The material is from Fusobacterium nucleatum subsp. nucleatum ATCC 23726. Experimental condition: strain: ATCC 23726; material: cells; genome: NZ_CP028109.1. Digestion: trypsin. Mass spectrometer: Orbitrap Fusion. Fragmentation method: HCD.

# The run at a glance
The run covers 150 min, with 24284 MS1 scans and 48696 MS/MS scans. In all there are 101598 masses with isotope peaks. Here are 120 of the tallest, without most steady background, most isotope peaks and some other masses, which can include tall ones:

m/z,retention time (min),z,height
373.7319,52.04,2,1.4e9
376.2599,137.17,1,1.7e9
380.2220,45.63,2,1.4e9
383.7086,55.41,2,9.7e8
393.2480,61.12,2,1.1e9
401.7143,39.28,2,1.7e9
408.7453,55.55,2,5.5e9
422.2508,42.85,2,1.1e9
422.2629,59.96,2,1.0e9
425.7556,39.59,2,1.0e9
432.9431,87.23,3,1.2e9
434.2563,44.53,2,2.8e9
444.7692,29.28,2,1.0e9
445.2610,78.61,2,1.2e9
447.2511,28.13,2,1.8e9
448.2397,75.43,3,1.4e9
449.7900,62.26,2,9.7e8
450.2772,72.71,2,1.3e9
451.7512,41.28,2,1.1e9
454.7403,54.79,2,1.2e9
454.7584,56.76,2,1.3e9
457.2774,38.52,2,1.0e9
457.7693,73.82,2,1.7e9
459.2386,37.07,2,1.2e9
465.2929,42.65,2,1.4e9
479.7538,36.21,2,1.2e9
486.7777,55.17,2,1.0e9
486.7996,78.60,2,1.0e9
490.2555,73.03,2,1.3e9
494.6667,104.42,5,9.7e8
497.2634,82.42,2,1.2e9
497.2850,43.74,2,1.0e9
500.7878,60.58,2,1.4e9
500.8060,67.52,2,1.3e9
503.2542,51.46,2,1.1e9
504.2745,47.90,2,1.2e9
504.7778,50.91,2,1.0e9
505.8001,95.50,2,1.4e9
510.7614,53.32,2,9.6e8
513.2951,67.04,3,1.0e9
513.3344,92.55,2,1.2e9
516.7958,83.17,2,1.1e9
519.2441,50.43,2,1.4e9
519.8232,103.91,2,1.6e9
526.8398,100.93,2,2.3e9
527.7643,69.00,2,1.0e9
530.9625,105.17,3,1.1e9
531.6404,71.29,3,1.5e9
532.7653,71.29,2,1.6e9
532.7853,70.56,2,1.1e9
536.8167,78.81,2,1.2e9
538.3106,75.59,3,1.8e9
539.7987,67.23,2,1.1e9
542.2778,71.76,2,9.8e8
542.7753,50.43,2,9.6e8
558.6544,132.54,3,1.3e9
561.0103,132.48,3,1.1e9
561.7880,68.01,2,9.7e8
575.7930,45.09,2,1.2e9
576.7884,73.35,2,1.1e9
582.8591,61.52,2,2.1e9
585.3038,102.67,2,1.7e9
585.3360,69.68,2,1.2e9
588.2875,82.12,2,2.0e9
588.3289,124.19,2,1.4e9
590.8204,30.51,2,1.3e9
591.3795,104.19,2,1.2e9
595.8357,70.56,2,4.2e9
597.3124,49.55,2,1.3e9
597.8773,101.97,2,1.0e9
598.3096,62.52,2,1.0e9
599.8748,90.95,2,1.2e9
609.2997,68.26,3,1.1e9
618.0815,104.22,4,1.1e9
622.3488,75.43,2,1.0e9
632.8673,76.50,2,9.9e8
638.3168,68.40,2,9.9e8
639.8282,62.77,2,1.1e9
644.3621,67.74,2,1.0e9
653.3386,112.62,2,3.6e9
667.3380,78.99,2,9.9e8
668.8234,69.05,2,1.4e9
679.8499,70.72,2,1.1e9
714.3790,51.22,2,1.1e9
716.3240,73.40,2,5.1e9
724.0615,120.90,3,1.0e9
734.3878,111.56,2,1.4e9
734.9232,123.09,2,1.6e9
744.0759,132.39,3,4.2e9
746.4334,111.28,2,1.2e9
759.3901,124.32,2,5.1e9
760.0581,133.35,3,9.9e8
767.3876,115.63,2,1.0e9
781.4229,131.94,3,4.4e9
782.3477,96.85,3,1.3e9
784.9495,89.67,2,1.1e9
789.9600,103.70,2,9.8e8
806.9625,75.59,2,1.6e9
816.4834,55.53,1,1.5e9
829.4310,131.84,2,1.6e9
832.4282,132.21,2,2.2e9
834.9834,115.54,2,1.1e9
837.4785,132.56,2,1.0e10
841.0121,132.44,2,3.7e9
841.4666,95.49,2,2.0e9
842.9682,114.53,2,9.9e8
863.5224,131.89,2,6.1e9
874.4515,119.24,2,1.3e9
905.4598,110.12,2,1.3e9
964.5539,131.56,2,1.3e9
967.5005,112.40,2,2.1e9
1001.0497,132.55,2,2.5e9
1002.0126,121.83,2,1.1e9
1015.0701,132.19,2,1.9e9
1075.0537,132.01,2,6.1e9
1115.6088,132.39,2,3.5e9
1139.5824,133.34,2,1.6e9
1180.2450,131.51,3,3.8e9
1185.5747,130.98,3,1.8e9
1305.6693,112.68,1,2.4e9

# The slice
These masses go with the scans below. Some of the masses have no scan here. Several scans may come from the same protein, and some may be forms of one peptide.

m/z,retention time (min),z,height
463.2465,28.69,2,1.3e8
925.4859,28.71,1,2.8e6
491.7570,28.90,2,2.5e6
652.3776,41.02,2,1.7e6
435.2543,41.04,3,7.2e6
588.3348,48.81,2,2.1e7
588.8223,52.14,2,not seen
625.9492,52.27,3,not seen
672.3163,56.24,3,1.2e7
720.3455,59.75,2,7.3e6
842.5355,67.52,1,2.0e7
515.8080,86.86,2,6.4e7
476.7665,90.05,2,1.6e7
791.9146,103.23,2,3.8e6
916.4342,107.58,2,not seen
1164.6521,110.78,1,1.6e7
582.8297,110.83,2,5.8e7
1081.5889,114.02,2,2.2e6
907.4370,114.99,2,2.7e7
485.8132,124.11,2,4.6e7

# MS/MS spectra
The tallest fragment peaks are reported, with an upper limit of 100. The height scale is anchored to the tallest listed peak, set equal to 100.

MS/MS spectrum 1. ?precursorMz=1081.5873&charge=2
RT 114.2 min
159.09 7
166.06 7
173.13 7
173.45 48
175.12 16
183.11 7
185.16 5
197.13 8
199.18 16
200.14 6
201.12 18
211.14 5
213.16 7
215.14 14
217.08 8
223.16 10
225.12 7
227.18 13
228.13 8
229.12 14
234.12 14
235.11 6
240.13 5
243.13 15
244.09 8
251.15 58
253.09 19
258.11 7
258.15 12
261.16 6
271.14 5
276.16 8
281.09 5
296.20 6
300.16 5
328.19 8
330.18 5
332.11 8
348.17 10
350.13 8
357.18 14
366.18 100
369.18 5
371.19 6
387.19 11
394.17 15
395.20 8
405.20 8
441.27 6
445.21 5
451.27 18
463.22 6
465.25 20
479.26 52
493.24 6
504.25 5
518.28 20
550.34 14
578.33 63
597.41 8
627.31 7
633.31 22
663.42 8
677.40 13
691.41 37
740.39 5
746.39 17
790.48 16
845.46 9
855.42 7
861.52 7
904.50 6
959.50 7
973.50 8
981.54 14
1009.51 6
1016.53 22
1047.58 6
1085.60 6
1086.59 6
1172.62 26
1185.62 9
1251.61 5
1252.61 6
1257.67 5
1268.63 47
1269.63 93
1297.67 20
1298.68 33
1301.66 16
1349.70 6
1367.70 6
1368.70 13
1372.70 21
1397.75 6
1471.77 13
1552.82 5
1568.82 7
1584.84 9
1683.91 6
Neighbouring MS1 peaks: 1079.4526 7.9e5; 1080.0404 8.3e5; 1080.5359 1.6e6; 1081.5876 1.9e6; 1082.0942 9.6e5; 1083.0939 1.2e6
Annotation:
mz,ion
276.16,y2 +EK
405.20,y3 +E
518.28,y4 +I
633.31,y5 +D
746.39,y6 +L
845.46,y7 +V
959.50,y8 +N
1016.53,y9 +G
1172.62,y11 +GV
1301.66,y12 +E
1372.70,y13 +A
1471.77,y14 +V
1584.84,y15 +L
1683.91,y16 +V
251.15,b2 +LH
366.18,b3 +D
479.26,b4 +I
578.33,b5 +V
691.41,b6 +L
790.48,b7 +V
861.52,b8 +A
1047.58,b10 +EG
258.15,y2-H2O
387.19,y3-H2O
348.17,b3-H2O
223.16,a2
451.27,a4
550.34,a5
663.42,a6
185.16,IV-CO internal
201.12,DI-CO internal
213.16,IV internal
215.14,IE-CO internal
225.12,IE-H2O internal
229.12,DI internal
243.13,IE internal
253.09,HD internal
258.11,AEG internal
271.14,VGN internal
300.16,VAE internal
328.19,DIV internal
357.18,VAEG internal
441.27,DIVL internal
465.25,HDIV internal
Sequence: LHDIVLVAEGVGNVLDIEEK
Posterior probability: 99%
Alternative assignments: none close
From: ATP-dependent 6-phosphofructokinase (pfkA, Q8RG98)

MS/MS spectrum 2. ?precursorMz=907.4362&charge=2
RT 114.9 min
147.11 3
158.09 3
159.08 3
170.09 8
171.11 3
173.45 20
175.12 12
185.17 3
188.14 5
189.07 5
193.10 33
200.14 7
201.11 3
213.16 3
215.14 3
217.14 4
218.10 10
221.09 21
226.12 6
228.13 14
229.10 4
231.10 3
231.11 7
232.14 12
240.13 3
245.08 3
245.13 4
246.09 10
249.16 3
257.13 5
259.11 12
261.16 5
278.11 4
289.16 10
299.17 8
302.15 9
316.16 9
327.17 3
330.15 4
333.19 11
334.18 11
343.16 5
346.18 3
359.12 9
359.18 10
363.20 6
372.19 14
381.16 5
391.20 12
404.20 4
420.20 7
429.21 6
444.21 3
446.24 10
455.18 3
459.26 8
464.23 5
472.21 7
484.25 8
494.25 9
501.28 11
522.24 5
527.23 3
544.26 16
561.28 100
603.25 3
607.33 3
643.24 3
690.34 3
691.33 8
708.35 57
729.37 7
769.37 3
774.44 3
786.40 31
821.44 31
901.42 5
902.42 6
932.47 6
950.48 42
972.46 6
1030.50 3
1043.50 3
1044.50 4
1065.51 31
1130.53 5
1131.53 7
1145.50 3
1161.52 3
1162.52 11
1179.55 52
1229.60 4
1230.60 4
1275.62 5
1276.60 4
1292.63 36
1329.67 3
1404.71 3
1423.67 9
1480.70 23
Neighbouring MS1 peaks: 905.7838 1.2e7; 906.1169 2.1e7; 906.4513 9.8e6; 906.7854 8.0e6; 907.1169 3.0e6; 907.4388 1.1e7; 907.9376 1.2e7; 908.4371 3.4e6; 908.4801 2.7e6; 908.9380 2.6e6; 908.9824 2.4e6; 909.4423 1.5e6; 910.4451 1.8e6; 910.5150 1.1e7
Annotation:
mz,ion
175.12,y1 +R
232.14,y2 +G
333.19,y3 +T
464.23,y4 +M
561.28,y5 +P
708.35,y6 +F
821.44,y7 +I
950.48,y8 +E
1065.51,y9 +D
1179.55,y10 +N
1292.63,y11 +L
1423.67,y12 +M
1480.70,y13 +G
221.09,b2 +GY
334.18,b3 +L
391.20,b4 +G
522.24,b5 +M
158.09,y1-NH3
544.26,y5-NH3
690.34,y6-H2O
691.33,y6-NH3
932.47,y8-H2O
1162.52,y10-NH3
316.16,b3-H2O
193.10,a2
363.20,a4
494.25,a5
159.08,TG internal
171.11,LG internal
189.07,GM internal
200.14,LN-CO internal
201.11,PM-CO internal
217.14,ML-CO internal
228.13,LN internal
229.10,PM internal
245.08,DE internal
245.13,ML internal
261.16,IF internal
302.15,LGM internal
330.15,PMT internal
343.16,LND internal
359.12,NDE internal
359.18,MLN internal
472.21,LNDE internal
Sequence: GYLGMLNDEIFPMTGR
Posterior probability: 99%
Alternative assignments: none close
From: ATP-dependent 6-phosphofructokinase (pfkA, Q8RG98)

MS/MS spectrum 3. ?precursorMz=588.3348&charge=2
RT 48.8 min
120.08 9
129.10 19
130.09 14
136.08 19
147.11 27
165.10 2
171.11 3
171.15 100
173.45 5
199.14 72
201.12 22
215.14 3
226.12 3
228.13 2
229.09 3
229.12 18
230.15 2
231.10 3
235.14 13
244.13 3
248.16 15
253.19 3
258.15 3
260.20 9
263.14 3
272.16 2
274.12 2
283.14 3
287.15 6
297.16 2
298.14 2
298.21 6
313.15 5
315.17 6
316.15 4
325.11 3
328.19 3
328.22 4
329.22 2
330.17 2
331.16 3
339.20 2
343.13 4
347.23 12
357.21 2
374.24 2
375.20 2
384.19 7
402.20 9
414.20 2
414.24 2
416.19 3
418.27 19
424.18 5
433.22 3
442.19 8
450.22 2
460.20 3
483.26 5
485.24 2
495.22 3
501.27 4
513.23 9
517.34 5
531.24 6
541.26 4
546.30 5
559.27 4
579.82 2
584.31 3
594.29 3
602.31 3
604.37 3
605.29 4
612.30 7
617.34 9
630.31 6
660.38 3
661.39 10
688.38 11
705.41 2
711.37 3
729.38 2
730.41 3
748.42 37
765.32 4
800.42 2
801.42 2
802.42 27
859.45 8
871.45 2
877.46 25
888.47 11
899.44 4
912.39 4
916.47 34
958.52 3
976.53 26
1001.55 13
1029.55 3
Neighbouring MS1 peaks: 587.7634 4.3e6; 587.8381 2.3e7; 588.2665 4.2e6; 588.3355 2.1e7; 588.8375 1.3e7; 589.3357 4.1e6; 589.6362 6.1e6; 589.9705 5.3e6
Annotation:
mz,ion
147.11,y1 +K
260.20,y2 +L
374.24,y3 +N
433.22,b3 +FRE
546.30,b4 +I
617.34,b5 +A
688.38,b6 +A
802.42,b7 +N
916.47,b8 +N
1029.55,b9 +L
129.10,y1-H2O
130.09,y1-NH3
357.21,y3-NH3
287.15,b2-NH3
416.19,b3-NH3
899.44,b8-NH3
450.22,b8-NH3++
660.38,a6
888.47,a8
1001.55,a9
579.82,parent-NH3++
120.08,imm. F
Sequence: FREIAANNLK
Posterior probability: 90%
Alternative assignments: none close
From: ATP-dependent 6-phosphofructokinase (pfkA, Q8RG98)
Probable co-eluting peptide: VVVESGSVAVTK, 2+, precursor 587.84. Ions: b2 199.14, y2 248.16, b3 298.21, y3 347.23, y4 418.27, y5 517.34, y6 604.37, y7 661.39, y8 748.42, y9 877.46, y10 976.53

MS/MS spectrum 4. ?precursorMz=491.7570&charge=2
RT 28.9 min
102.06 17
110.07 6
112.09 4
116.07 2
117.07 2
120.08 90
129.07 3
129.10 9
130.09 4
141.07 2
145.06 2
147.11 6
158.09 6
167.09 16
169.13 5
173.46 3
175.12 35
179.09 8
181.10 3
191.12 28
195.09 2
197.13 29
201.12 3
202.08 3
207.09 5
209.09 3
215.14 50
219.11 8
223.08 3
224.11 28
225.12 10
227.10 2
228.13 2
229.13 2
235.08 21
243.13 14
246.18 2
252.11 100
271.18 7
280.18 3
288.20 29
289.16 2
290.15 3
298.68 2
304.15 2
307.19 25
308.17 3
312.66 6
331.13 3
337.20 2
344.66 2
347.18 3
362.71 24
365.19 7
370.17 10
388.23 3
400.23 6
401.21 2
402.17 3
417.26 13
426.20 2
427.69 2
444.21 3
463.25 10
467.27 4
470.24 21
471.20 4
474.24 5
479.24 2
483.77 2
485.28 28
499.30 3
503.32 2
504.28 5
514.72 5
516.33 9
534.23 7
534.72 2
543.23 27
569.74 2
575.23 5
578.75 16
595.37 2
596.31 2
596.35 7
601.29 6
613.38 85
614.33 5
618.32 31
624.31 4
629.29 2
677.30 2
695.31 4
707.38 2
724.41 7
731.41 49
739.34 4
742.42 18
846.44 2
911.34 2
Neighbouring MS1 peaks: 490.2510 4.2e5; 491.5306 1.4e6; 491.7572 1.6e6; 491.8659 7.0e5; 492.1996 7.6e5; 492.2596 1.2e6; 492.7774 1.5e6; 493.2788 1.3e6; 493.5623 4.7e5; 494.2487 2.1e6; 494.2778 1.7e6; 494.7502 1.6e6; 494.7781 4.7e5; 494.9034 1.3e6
Annotation:
mz,ion
175.12,y1 +R
288.20,y2 +I
504.28,y4 +SE
618.32,y5 +N
731.41,y6 +I
463.25,y7++ +H(cam)
252.11,b2 +GH(cam)
365.19,b3 +I
479.24,b4 +N
695.31,b6 +SE
158.09,y1-NH3
271.18,y2-NH3
601.29,y5-NH3
347.18,b3-H2O
677.30,b6-H2O
224.11,a2
337.20,a3
331.13,NSE internal
444.21,INSE internal
102.06,imm. E
110.07,imm. H
112.09,imm. R-NH3
Sequence: GH(cam)INSEIR
Posterior probability: 70%
Alternative assignments: none close
From: ATP-dependent 6-phosphofructokinase (pfkA, Q8RG98), if the peptide is right

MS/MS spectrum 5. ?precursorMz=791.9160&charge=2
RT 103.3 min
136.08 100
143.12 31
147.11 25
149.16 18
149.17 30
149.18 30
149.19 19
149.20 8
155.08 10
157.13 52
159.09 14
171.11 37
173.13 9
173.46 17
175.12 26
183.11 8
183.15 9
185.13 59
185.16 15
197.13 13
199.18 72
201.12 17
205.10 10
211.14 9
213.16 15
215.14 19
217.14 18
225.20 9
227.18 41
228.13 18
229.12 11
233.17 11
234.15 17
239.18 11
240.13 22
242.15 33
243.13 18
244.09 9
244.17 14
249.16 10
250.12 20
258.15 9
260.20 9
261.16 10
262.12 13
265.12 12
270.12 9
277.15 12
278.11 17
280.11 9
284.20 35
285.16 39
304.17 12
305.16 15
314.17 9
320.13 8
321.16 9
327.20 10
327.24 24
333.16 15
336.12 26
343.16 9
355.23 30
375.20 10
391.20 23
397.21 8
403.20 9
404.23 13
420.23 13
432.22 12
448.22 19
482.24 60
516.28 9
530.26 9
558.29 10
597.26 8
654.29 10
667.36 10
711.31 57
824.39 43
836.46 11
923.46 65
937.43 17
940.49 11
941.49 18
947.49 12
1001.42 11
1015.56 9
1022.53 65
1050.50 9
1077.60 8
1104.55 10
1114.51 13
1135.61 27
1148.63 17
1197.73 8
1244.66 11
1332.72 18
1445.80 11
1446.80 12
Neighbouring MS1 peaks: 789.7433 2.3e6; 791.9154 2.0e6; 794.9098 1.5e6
Annotation:
mz,ion
175.12,y1 +R
482.24,y4 +GSY
597.26,y5 +D
654.29,y6 +G
711.31,y7 +G
824.39,y8 +I
923.46,y9 +V
1022.53,y10 +V
1135.61,y11 +L
171.11,b2 +GI
285.16,b3 +N
448.22,b4 +Y
321.16,y2-NH3
143.12,a2
420.23,a4
228.13,IGG internal
327.20,VIGG internal
343.16,IGGD internal
391.20,INY internal
136.08,imm. Y
Sequence: GINYLVVIGGDGSYR
Posterior probability: 99%
Alternative assignments: none close
From: ATP-dependent 6-phosphofructokinase (pfkA, Q8RG98)

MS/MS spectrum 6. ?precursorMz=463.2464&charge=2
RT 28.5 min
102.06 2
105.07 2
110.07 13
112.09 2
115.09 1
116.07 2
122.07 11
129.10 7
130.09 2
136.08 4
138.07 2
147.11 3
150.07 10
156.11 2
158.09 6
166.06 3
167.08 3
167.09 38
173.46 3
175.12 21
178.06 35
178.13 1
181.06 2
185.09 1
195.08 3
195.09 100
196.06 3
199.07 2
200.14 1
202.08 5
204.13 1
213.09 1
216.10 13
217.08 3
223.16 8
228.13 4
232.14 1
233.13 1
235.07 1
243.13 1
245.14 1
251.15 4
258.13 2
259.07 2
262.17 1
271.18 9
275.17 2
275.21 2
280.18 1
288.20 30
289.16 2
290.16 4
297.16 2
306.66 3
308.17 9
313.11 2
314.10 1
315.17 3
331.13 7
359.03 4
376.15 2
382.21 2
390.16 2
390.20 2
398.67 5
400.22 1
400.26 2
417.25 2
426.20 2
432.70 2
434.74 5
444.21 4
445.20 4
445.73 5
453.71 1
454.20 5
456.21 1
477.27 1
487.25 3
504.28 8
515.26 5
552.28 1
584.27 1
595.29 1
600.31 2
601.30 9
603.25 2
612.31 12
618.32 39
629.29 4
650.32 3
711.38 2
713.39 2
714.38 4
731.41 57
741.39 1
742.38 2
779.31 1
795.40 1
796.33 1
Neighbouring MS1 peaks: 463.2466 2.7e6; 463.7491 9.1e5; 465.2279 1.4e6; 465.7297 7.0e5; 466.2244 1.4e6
Annotation:
mz,ion
175.12,y1 +R
288.20,y2 +I
417.25,y3 +E
504.28,y4 +S
618.32,y5 +N
731.41,y6 +I
434.74,y7++ +H
195.09,b2 +GH
308.17,b3 +I
158.09,y1-NH3
271.18,y2-NH3
400.22,y3-NH3
487.25,y4-NH3
600.31,y5-H2O
601.30,y5-NH3
713.39,y6-H2O
714.38,y6-NH3
290.16,b3-H2O
167.09,a2
280.18,a3
199.07,SE-H2O internal
200.14,IN-CO internal
202.08,NS internal
217.08,SE internal
223.16,HI-CO internal
228.13,IN internal
243.13,EI internal
251.15,HI internal
297.16,INS-H2O internal
313.11,NSE-H2O internal
315.17,INS internal
331.13,NSE internal
444.21,INSE internal
102.06,imm. E
110.07,imm. H
112.09,imm. R-NH3
Sequence: GHINSEIR
Posterior probability: 99%
Alternative assignments: none close
From: ATP-dependent 6-phosphofructokinase (pfkA, Q8RG98)

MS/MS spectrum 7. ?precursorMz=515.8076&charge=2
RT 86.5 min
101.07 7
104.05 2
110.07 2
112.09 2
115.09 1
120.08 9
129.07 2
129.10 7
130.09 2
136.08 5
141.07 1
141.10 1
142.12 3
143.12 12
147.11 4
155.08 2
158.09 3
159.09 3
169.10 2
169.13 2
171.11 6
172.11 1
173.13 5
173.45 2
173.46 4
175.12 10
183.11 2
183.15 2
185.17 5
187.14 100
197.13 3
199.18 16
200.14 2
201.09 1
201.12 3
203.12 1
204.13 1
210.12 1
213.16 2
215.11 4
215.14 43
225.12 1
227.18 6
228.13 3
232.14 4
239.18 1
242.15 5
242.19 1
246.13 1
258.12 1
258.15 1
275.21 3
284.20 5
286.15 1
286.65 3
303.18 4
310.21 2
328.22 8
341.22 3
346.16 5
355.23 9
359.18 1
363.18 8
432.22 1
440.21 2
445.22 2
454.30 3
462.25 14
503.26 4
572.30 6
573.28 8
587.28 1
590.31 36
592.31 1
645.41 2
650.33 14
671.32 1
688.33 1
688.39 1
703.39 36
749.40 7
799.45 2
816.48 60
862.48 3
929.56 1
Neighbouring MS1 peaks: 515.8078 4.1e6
Annotation:
mz,ion
175.12,y1 +R
232.14,y2 +G
363.18,y3 +M
462.25,y4 +V
590.31,y5 +Q
703.39,y6 +I
816.48,y7 +L
929.56,y8 +I
215.14,b2 +TI
328.22,b3 +L
158.09,y1-NH3
215.11,y2-NH3
346.16,y3-NH3
445.22,y4-NH3
573.28,y5-NH3
799.45,y7-NH3
197.13,b2-H2O
310.21,b3-H2O
187.14,a2
199.18,IL-CO internal
200.14,QV-CO internal
227.18,IL internal
228.13,QV internal
242.15,IQ internal
341.22,IQV internal
355.23,LIQ internal
359.18,QVM internal
454.30,LIQV internal
101.07,imm. Q
104.05,imm. M
112.09,imm. R-NH3
Sequence: TILIQVMGR
Posterior probability: 99%
Alternative assignments: none close
From: ATP-dependent 6-phosphofructokinase (pfkA, Q8RG98)

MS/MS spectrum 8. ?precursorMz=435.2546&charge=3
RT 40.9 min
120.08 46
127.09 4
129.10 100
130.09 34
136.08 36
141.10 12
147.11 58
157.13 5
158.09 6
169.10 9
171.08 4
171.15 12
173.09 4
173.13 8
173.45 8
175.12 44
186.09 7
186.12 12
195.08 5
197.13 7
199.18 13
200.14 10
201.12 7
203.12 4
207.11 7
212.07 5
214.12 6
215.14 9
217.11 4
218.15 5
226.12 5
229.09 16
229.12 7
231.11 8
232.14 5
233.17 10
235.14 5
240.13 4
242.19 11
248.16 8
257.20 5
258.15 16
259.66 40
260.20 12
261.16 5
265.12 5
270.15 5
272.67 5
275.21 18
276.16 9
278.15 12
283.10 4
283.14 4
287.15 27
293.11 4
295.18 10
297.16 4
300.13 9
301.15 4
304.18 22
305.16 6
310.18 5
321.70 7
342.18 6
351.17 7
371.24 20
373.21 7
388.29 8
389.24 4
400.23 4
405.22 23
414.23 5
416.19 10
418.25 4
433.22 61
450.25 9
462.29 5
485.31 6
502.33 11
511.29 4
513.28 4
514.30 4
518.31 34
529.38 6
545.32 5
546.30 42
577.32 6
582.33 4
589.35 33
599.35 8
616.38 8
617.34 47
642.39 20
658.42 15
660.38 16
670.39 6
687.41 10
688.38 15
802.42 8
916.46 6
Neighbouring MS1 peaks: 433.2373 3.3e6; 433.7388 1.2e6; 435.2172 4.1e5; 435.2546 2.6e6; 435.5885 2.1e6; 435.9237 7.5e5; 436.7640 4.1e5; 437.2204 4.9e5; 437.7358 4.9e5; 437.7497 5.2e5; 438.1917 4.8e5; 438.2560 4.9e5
Against scan 3, the neutral mass is about 128.09 Da heavier. Shared peaks include scan 3's b3, b4, b5, b6, b7, b8 and y1. Shifted by that mass: scan 3's y2 to 388.29 (y3 here), y3 to 502.33 (y4 here).
Annotation:
mz,ion
147.11,y1 +K
275.21,y2 +K
388.29,y3 +L
502.33,y4 +N
616.38,y5 +N
687.41,y6 +A
304.18,b2 +FR
433.22,b3 +E
217.11,b3++
546.30,b4 +I
617.34,b5 +A
688.38,b6 +A
802.42,b7 +N
916.46,b8 +N
129.10,y1-H2O
130.09,y1-NH3
257.20,y2-H2O
485.31,y4-NH3
599.35,y5-NH3
670.39,y6-NH3
287.15,b2-NH3
416.19,b3-NH3
405.22,a3
518.31,a4
589.35,a5
660.38,a6
300.13,ANN internal
342.18,NNL internal
120.08,imm. F
Sequence: FREIAANNLKK
Posterior probability: 99%
Alternative assignments: none close
From: ATP-dependent 6-phosphofructokinase (pfkA, Q8RG98)

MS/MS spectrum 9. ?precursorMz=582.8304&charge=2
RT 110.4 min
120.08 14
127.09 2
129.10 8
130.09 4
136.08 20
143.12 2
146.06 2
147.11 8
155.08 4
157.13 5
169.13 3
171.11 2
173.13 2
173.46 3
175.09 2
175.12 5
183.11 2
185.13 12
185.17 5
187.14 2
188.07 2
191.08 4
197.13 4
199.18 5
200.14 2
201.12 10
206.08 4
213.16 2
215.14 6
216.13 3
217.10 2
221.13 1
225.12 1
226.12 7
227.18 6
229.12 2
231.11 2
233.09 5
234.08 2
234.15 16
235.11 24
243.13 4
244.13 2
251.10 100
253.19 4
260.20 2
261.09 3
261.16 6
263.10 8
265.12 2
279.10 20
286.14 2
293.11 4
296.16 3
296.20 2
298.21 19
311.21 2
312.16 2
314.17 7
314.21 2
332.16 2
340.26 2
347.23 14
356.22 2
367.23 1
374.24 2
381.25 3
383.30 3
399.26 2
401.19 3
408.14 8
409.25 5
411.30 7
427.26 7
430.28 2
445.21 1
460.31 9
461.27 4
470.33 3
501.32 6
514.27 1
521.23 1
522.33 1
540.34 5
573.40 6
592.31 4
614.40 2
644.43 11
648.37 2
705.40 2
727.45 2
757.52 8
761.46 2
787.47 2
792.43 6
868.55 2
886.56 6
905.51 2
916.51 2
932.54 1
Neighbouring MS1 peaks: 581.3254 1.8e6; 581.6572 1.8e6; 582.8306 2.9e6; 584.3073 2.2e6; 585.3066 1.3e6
Annotation:
mz,ion
147.11,y1 +K
234.15,y2 +S
347.23,y3 +L
460.31,y4 +L
573.40,y5 +L
644.43,y6 +A
757.52,y7 +L
886.56,y8 +E
279.10,b2 +DY
408.14,b3 +E
521.23,b4 +L
129.10,y1-H2O
130.09,y1-NH3
216.13,y2-H2O
314.21,y6-NH3++
868.55,y8-H2O
261.09,b2-H2O
251.10,a2
157.13,LA-CO internal
173.13,LS-CO internal
183.11,LS-H2O internal
185.13,LA internal
199.18,LL-CO internal
201.12,LS internal
215.14,EL-CO internal
225.12,EL-H2O internal
227.18,LL internal
243.13,EL internal
265.12,YE-CO internal
293.11,YE internal
296.16,ELA-H2O internal
298.21,LAL internal
314.17,ELA internal
340.26,LLL internal
411.30,LALL internal
427.26,ELAL internal
136.08,imm. Y
Sequence: DYELALLLSK
Posterior probability: 99%
Alternative assignments: none close
From: ATP-dependent 6-phosphofructokinase (pfkA, Q8RG98)

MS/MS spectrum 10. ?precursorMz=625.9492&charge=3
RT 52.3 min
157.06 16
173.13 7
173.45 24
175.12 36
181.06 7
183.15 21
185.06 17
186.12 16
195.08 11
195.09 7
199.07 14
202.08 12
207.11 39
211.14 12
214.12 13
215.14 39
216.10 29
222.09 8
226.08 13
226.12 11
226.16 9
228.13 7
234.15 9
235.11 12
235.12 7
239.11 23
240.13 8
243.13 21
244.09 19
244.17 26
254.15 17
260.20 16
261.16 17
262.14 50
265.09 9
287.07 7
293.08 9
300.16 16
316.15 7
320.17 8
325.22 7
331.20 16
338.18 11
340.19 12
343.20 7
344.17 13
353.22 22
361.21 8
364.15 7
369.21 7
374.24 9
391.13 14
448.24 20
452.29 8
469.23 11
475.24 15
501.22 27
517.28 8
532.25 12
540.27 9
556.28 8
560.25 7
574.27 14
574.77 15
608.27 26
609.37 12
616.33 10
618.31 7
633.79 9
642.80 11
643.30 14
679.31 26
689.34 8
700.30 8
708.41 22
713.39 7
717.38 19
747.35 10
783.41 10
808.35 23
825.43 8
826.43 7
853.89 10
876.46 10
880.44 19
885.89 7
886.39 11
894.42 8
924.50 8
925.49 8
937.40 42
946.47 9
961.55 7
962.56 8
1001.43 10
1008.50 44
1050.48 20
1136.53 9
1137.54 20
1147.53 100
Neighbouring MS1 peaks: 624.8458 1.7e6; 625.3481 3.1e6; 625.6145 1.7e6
Annotation:
mz,ion
262.14,y2 +DK
361.21,y3 +V
448.24,y4 +S
608.27,y5 +C(cam)
679.31,y6 +A
808.35,y7 +E
937.40,y8 +E
1050.48,y9 +L
1147.53,y10 +P
574.27,y10++
642.80,y11++ +H
244.09,b2 +NE
391.13,b3 +M(ox)
343.20,y3-H2O
633.79,y11-H2O++
226.08,b2-H2O
216.10,a2
320.17,VTH-H2O internal
338.18,VTH internal
340.19,PLE internal
469.23,PLEE internal
540.27,PLEEA internal
700.30,PLEEAC(cam) internal
574.77,y10++ 13C
643.30,y11++ 13C
Sequence: NEM(ox)VTHPLEEAC(cam)SVDK at M+1
Posterior probability: 99%
Alternative assignments: none close
From: ATP-dependent 6-phosphofructokinase (pfkA, Q8RG98)

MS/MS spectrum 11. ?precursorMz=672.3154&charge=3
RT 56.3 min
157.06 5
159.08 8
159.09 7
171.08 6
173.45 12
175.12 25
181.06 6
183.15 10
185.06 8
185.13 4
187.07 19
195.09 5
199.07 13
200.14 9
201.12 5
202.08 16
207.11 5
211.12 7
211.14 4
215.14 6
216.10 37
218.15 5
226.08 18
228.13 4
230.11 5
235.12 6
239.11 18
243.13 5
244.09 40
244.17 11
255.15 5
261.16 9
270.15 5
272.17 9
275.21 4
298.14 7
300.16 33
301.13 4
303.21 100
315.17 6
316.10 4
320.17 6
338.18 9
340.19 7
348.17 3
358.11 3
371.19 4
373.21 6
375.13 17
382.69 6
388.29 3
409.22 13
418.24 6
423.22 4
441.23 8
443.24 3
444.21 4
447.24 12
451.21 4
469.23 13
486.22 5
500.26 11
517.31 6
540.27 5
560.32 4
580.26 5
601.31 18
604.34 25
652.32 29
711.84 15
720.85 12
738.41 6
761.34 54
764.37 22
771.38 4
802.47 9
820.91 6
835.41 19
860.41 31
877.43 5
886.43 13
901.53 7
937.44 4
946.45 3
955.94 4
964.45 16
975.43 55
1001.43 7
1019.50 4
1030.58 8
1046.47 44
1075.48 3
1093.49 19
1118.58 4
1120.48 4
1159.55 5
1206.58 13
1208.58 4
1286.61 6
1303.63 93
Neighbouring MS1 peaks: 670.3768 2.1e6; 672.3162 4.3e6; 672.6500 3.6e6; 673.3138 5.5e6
Annotation:
mz,ion
175.12,y1 +R
303.21,y2 +K
418.24,y3 +D
517.31,y4 +V
604.34,y5 +S
764.37,y6 +C(cam)
382.69,y6++
835.41,y7 +A
964.45,y8 +E
1093.49,y9 +E
1206.58,y10 +L
1303.63,y11 +P
652.32,y11++
720.85,y12++ +H
771.38,y13++ +T
820.91,y14++ +V
886.43,y15++ +M
244.09,b2 +NE
375.13,b3 +M
946.45,y8-H2O
1075.48,y9-H2O
1286.61,y11-NH3
711.84,y12-H2O++
877.43,y15-H2O++
226.08,b2-H2O
358.11,b3-NH3
216.10,a2
183.15,PL-CO internal
201.12,VT internal
211.12,TH-CO internal
211.14,PL internal
215.14,LE-CO internal
235.12,HP internal
239.11,TH internal
243.13,LE internal
320.17,VTH-H2O internal
338.18,VTH internal
340.19,PLE internal
469.23,MVTH internal
540.27,PLEEA internal
Sequence: NEMVTHPLEEAC(cam)SVDKR
Posterior probability: 99%
Alternative assignments: none close
From: ATP-dependent 6-phosphofructokinase (pfkA, Q8RG98)
Probable co-eluting peptide: DALADVC(cam)TGGNPR, 2+, precursor 673.31. Ions: b2 187.07, y2 272.17, b3 300.16, b4 371.19, y4 443.24, b5 486.22, y5 500.26, y6 601.31, y7 761.34, y8 860.41, y9 975.43, y10 1046.47, y11 1159.55

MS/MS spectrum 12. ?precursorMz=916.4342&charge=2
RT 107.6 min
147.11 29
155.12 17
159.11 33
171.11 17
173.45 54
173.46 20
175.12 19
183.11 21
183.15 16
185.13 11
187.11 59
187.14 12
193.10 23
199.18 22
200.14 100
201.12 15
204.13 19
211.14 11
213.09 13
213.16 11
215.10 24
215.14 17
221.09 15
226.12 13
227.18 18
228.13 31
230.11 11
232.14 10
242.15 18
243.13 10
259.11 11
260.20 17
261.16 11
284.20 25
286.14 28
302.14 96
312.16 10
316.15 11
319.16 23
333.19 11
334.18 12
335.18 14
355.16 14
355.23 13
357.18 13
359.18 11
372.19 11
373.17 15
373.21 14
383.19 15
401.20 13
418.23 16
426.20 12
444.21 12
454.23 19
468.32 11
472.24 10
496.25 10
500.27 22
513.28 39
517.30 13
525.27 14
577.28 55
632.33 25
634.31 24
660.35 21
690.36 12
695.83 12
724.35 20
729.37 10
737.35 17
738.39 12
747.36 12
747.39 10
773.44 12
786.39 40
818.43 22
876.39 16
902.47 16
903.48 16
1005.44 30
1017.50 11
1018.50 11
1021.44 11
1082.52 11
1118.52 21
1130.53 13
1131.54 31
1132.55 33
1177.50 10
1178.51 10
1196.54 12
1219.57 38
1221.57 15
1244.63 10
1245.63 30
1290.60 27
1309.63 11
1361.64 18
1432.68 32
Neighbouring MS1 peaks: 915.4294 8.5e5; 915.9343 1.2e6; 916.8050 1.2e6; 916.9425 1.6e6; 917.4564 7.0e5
Annotation:
mz,ion
175.12,y1 +R
232.14,y2 +G
333.19,y3 +T
577.28,y5 +PM(ox)
724.35,y6 +F
221.09,b2 +GY
334.18,b3 +L
513.28,y5-CH4SO
660.35,y6-CH4SO
773.44,y7-CH4SO
902.47,y8-CH4SO
1017.50,y9-CH4SO
1131.54,y10-CH4SO
1178.51,y10-NH3
1244.63,y11-CH4SO
1432.68,y13-CH4SO
193.10,a2
903.48,y8-CH4SO 13C
1018.50,y9-CH4SO 13C
1132.55,y10-CH4SO 13C
1245.63,y11-CH4SO 13C
Sequence: GYLGMLNDEIFPM(ox)TGR at M+2
Posterior probability: 55%
Alternative assignments: GYLGMLN(deam)DEIFPM(ox)TGR at M+1 (20%)
Either deamidation, or the instrument picked a heavier isotope.
From: ATP-dependent 6-phosphofructokinase (pfkA, Q8RG98), if the peptide is right

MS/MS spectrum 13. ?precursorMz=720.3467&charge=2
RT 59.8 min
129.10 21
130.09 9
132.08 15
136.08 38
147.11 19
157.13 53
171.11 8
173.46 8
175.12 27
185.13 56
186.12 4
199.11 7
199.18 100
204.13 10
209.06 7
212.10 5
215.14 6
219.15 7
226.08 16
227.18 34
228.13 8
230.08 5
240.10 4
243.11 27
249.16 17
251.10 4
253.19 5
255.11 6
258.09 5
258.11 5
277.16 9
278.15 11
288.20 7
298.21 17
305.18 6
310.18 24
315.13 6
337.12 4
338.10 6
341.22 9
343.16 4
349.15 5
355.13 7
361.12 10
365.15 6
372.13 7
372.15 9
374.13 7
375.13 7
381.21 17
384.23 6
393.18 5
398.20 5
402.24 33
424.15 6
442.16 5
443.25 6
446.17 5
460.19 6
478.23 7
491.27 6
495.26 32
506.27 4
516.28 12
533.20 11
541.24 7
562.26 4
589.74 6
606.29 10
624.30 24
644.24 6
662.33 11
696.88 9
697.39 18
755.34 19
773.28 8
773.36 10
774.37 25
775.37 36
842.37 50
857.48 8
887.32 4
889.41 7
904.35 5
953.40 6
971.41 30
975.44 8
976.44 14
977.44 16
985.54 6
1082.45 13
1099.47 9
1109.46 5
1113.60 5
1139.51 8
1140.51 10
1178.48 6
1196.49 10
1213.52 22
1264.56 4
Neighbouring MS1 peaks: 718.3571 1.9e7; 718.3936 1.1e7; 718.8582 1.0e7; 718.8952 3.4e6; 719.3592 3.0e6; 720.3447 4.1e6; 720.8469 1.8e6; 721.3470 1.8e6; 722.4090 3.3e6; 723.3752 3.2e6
Annotation:
mz,ion
147.11,y1 +K
310.18,y2 +Y
381.21,y3 +A
495.26,y4 +N
624.30,y5 +E
755.34,y6 +M
842.37,y7 +S
971.41,y8 +E
1099.47,y9 +Q
1213.52,y10 +N
227.18,b2 +II
341.22,b3 +N
129.10,y1-H2O
130.09,y1-NH3
478.23,y4-NH3
606.29,y5-H2O
953.40,y8-H2O
1082.45,y9-NH3
541.24,y9-H2O++
1196.49,y10-NH3
199.18,a2
315.13,ENA internal
349.15,NAY internal
372.15,NQE internal
375.13,MEN internal
446.17,MENA internal
136.08,imm. Y
Sequence: IINQESMENAYK
Posterior probability: 99%
Alternative assignments: none close
From: Lipid A biosynthesis (KDO)2-(Lauroyl)-lipid IVA acyltransferase (htrB, D5RA60)

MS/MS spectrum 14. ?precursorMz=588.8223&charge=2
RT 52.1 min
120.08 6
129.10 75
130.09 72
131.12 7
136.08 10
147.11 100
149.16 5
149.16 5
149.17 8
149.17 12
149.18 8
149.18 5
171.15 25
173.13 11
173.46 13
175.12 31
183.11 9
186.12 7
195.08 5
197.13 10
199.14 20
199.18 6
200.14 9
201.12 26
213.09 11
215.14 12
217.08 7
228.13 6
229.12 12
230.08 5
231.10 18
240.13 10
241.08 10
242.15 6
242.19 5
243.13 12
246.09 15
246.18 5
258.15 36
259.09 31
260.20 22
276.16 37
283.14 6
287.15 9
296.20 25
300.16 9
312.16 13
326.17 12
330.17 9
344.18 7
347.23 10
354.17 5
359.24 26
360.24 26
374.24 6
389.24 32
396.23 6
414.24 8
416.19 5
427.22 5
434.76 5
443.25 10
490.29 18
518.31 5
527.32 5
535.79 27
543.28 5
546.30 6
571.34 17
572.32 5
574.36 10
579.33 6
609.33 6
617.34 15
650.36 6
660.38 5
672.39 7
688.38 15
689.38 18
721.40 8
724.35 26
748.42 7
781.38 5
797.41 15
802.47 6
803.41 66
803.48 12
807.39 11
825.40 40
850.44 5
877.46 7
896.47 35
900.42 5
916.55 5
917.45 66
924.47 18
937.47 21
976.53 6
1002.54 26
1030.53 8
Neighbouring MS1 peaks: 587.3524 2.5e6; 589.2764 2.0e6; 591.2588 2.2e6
Against scan 3, the neutral mass is about 0.98 Da heavier. Shared peaks include that scan's b4, b5, b6, y1, y2 and y3. Moved by the same mass: scan 3's b7 to 803.41, b8 to 917.45, b9 to 1030.53.
Annotation:
mz,ion
147.11,y1 +K
260.20,y2 +L
374.24,y3 +N
546.30,b4
617.34,b5 +A
688.38,b6 +A
803.41,b7 +N(deam)
917.45,b8 +N
1030.53,b9 +L
129.10,y1-H2O
130.09,y1-NH3
242.19,y2-H2O
543.28,y5-NH3
287.15,b2-NH3
416.19,b3-NH3
900.42,b8-NH3
518.31,a4
660.38,a6
1002.54,a9
120.08,imm. F
Sequence: FREIAAN(deam)NLK
Posterior probability: 98%
Alternative assignments: none close
From: ATP-dependent 6-phosphofructokinase (pfkA, Q8RG98)

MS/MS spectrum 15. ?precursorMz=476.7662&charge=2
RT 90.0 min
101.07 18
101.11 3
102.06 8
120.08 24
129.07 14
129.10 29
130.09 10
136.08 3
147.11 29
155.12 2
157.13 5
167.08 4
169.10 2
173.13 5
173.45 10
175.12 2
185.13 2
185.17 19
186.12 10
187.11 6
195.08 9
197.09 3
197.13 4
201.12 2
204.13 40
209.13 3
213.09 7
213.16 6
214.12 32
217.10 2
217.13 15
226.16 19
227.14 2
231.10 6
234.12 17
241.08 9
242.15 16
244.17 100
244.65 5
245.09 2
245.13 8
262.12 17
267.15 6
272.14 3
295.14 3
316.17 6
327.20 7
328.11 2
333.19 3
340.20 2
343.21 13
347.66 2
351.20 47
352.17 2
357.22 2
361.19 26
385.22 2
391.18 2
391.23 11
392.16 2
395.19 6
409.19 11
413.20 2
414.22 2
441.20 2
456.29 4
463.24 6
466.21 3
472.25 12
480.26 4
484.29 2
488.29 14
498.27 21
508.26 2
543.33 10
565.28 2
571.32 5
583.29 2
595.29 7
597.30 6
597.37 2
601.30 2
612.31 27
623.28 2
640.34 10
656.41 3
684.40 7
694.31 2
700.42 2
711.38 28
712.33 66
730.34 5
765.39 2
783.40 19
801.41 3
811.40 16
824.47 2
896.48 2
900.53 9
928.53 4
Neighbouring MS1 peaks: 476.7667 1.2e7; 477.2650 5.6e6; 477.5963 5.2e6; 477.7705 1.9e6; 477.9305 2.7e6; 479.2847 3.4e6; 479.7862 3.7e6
Annotation:
mz,ion
147.11,y1 +K
204.13,y2 +G
351.20,y3 +F
498.27,y4 +F
612.31,y5 +N
711.38,y6 +V
824.47,y7 +I
129.07,b2 +GA
242.15,b3 +I
129.10,y1-H2O
130.09,y1-NH3
186.12,y2-H2O
187.11,y2-NH3
333.19,y3-H2O
480.26,y4-H2O
595.29,y5-NH3
101.07,a2
327.20,IVN internal
352.17,FFG internal
361.19,VNF internal
409.19,NFF internal
466.21,NFFG internal
508.26,VNFF internal
101.11,imm. K
120.08,imm. F
Sequence: GAIVNFFGK
Posterior probability: 99%
Alternative assignments: none close
From: Lipid A biosynthesis (KDO)2-(Lauroyl)-lipid IVA acyltransferase (htrB, D5RA60)

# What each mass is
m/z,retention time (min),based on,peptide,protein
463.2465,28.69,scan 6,GHINSEIR,pfkA
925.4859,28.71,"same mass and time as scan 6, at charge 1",GHINSEIR,pfkA
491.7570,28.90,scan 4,GH(cam)INSEIR (uncertain),"pfkA, if the peptide is right"
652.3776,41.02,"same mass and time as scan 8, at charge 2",FREIAANNLKK,pfkA
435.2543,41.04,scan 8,FREIAANNLKK,pfkA
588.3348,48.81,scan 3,FREIAANNLK,pfkA
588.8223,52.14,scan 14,FREIAAN(deam)NLK,pfkA
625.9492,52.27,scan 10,NEM(ox)VTHPLEEAC(cam)SVDK at M+1,pfkA
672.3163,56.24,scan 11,NEMVTHPLEEAC(cam)SVDKR,pfkA
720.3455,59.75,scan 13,IINQESMENAYK,htrB
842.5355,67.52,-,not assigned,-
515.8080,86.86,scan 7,TILIQVMGR,pfkA
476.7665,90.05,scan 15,GAIVNFFGK,htrB
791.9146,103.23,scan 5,GINYLVVIGGDGSYR,pfkA
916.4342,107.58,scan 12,GYLGMLNDEIFPM(ox)TGR at M+2 (uncertain),"pfkA, if the peptide is right"
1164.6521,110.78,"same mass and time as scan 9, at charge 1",DYELALLLSK,pfkA
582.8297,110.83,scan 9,DYELALLLSK,pfkA
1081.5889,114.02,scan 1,LHDIVLVAEGVGNVLDIEEK,pfkA
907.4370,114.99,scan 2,GYLGMLNDEIFPMTGR,pfkA
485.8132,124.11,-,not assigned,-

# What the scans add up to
- Scans 1, 2, 3, 5, 6, 7, 8, 9, 10, 11 and 14: 10 peptides of ATP-dependent 6-phosphofructokinase (pfkA, Q8RG98). These scans cover residues 41-56, 82-92, 94-108, 165-173, 216-235, 238-245, 291-307 and 313-322 of its 322 residues. Scans 4 and 12 may belong here too.
- Scans 13 and 15: 2 peptides of Lipid A biosynthesis (KDO)2-(Lauroyl)-lipid IVA acyltransferase (htrB, D5RA60). These scans cover residues 95-106 and 192-200 of its 298 residues.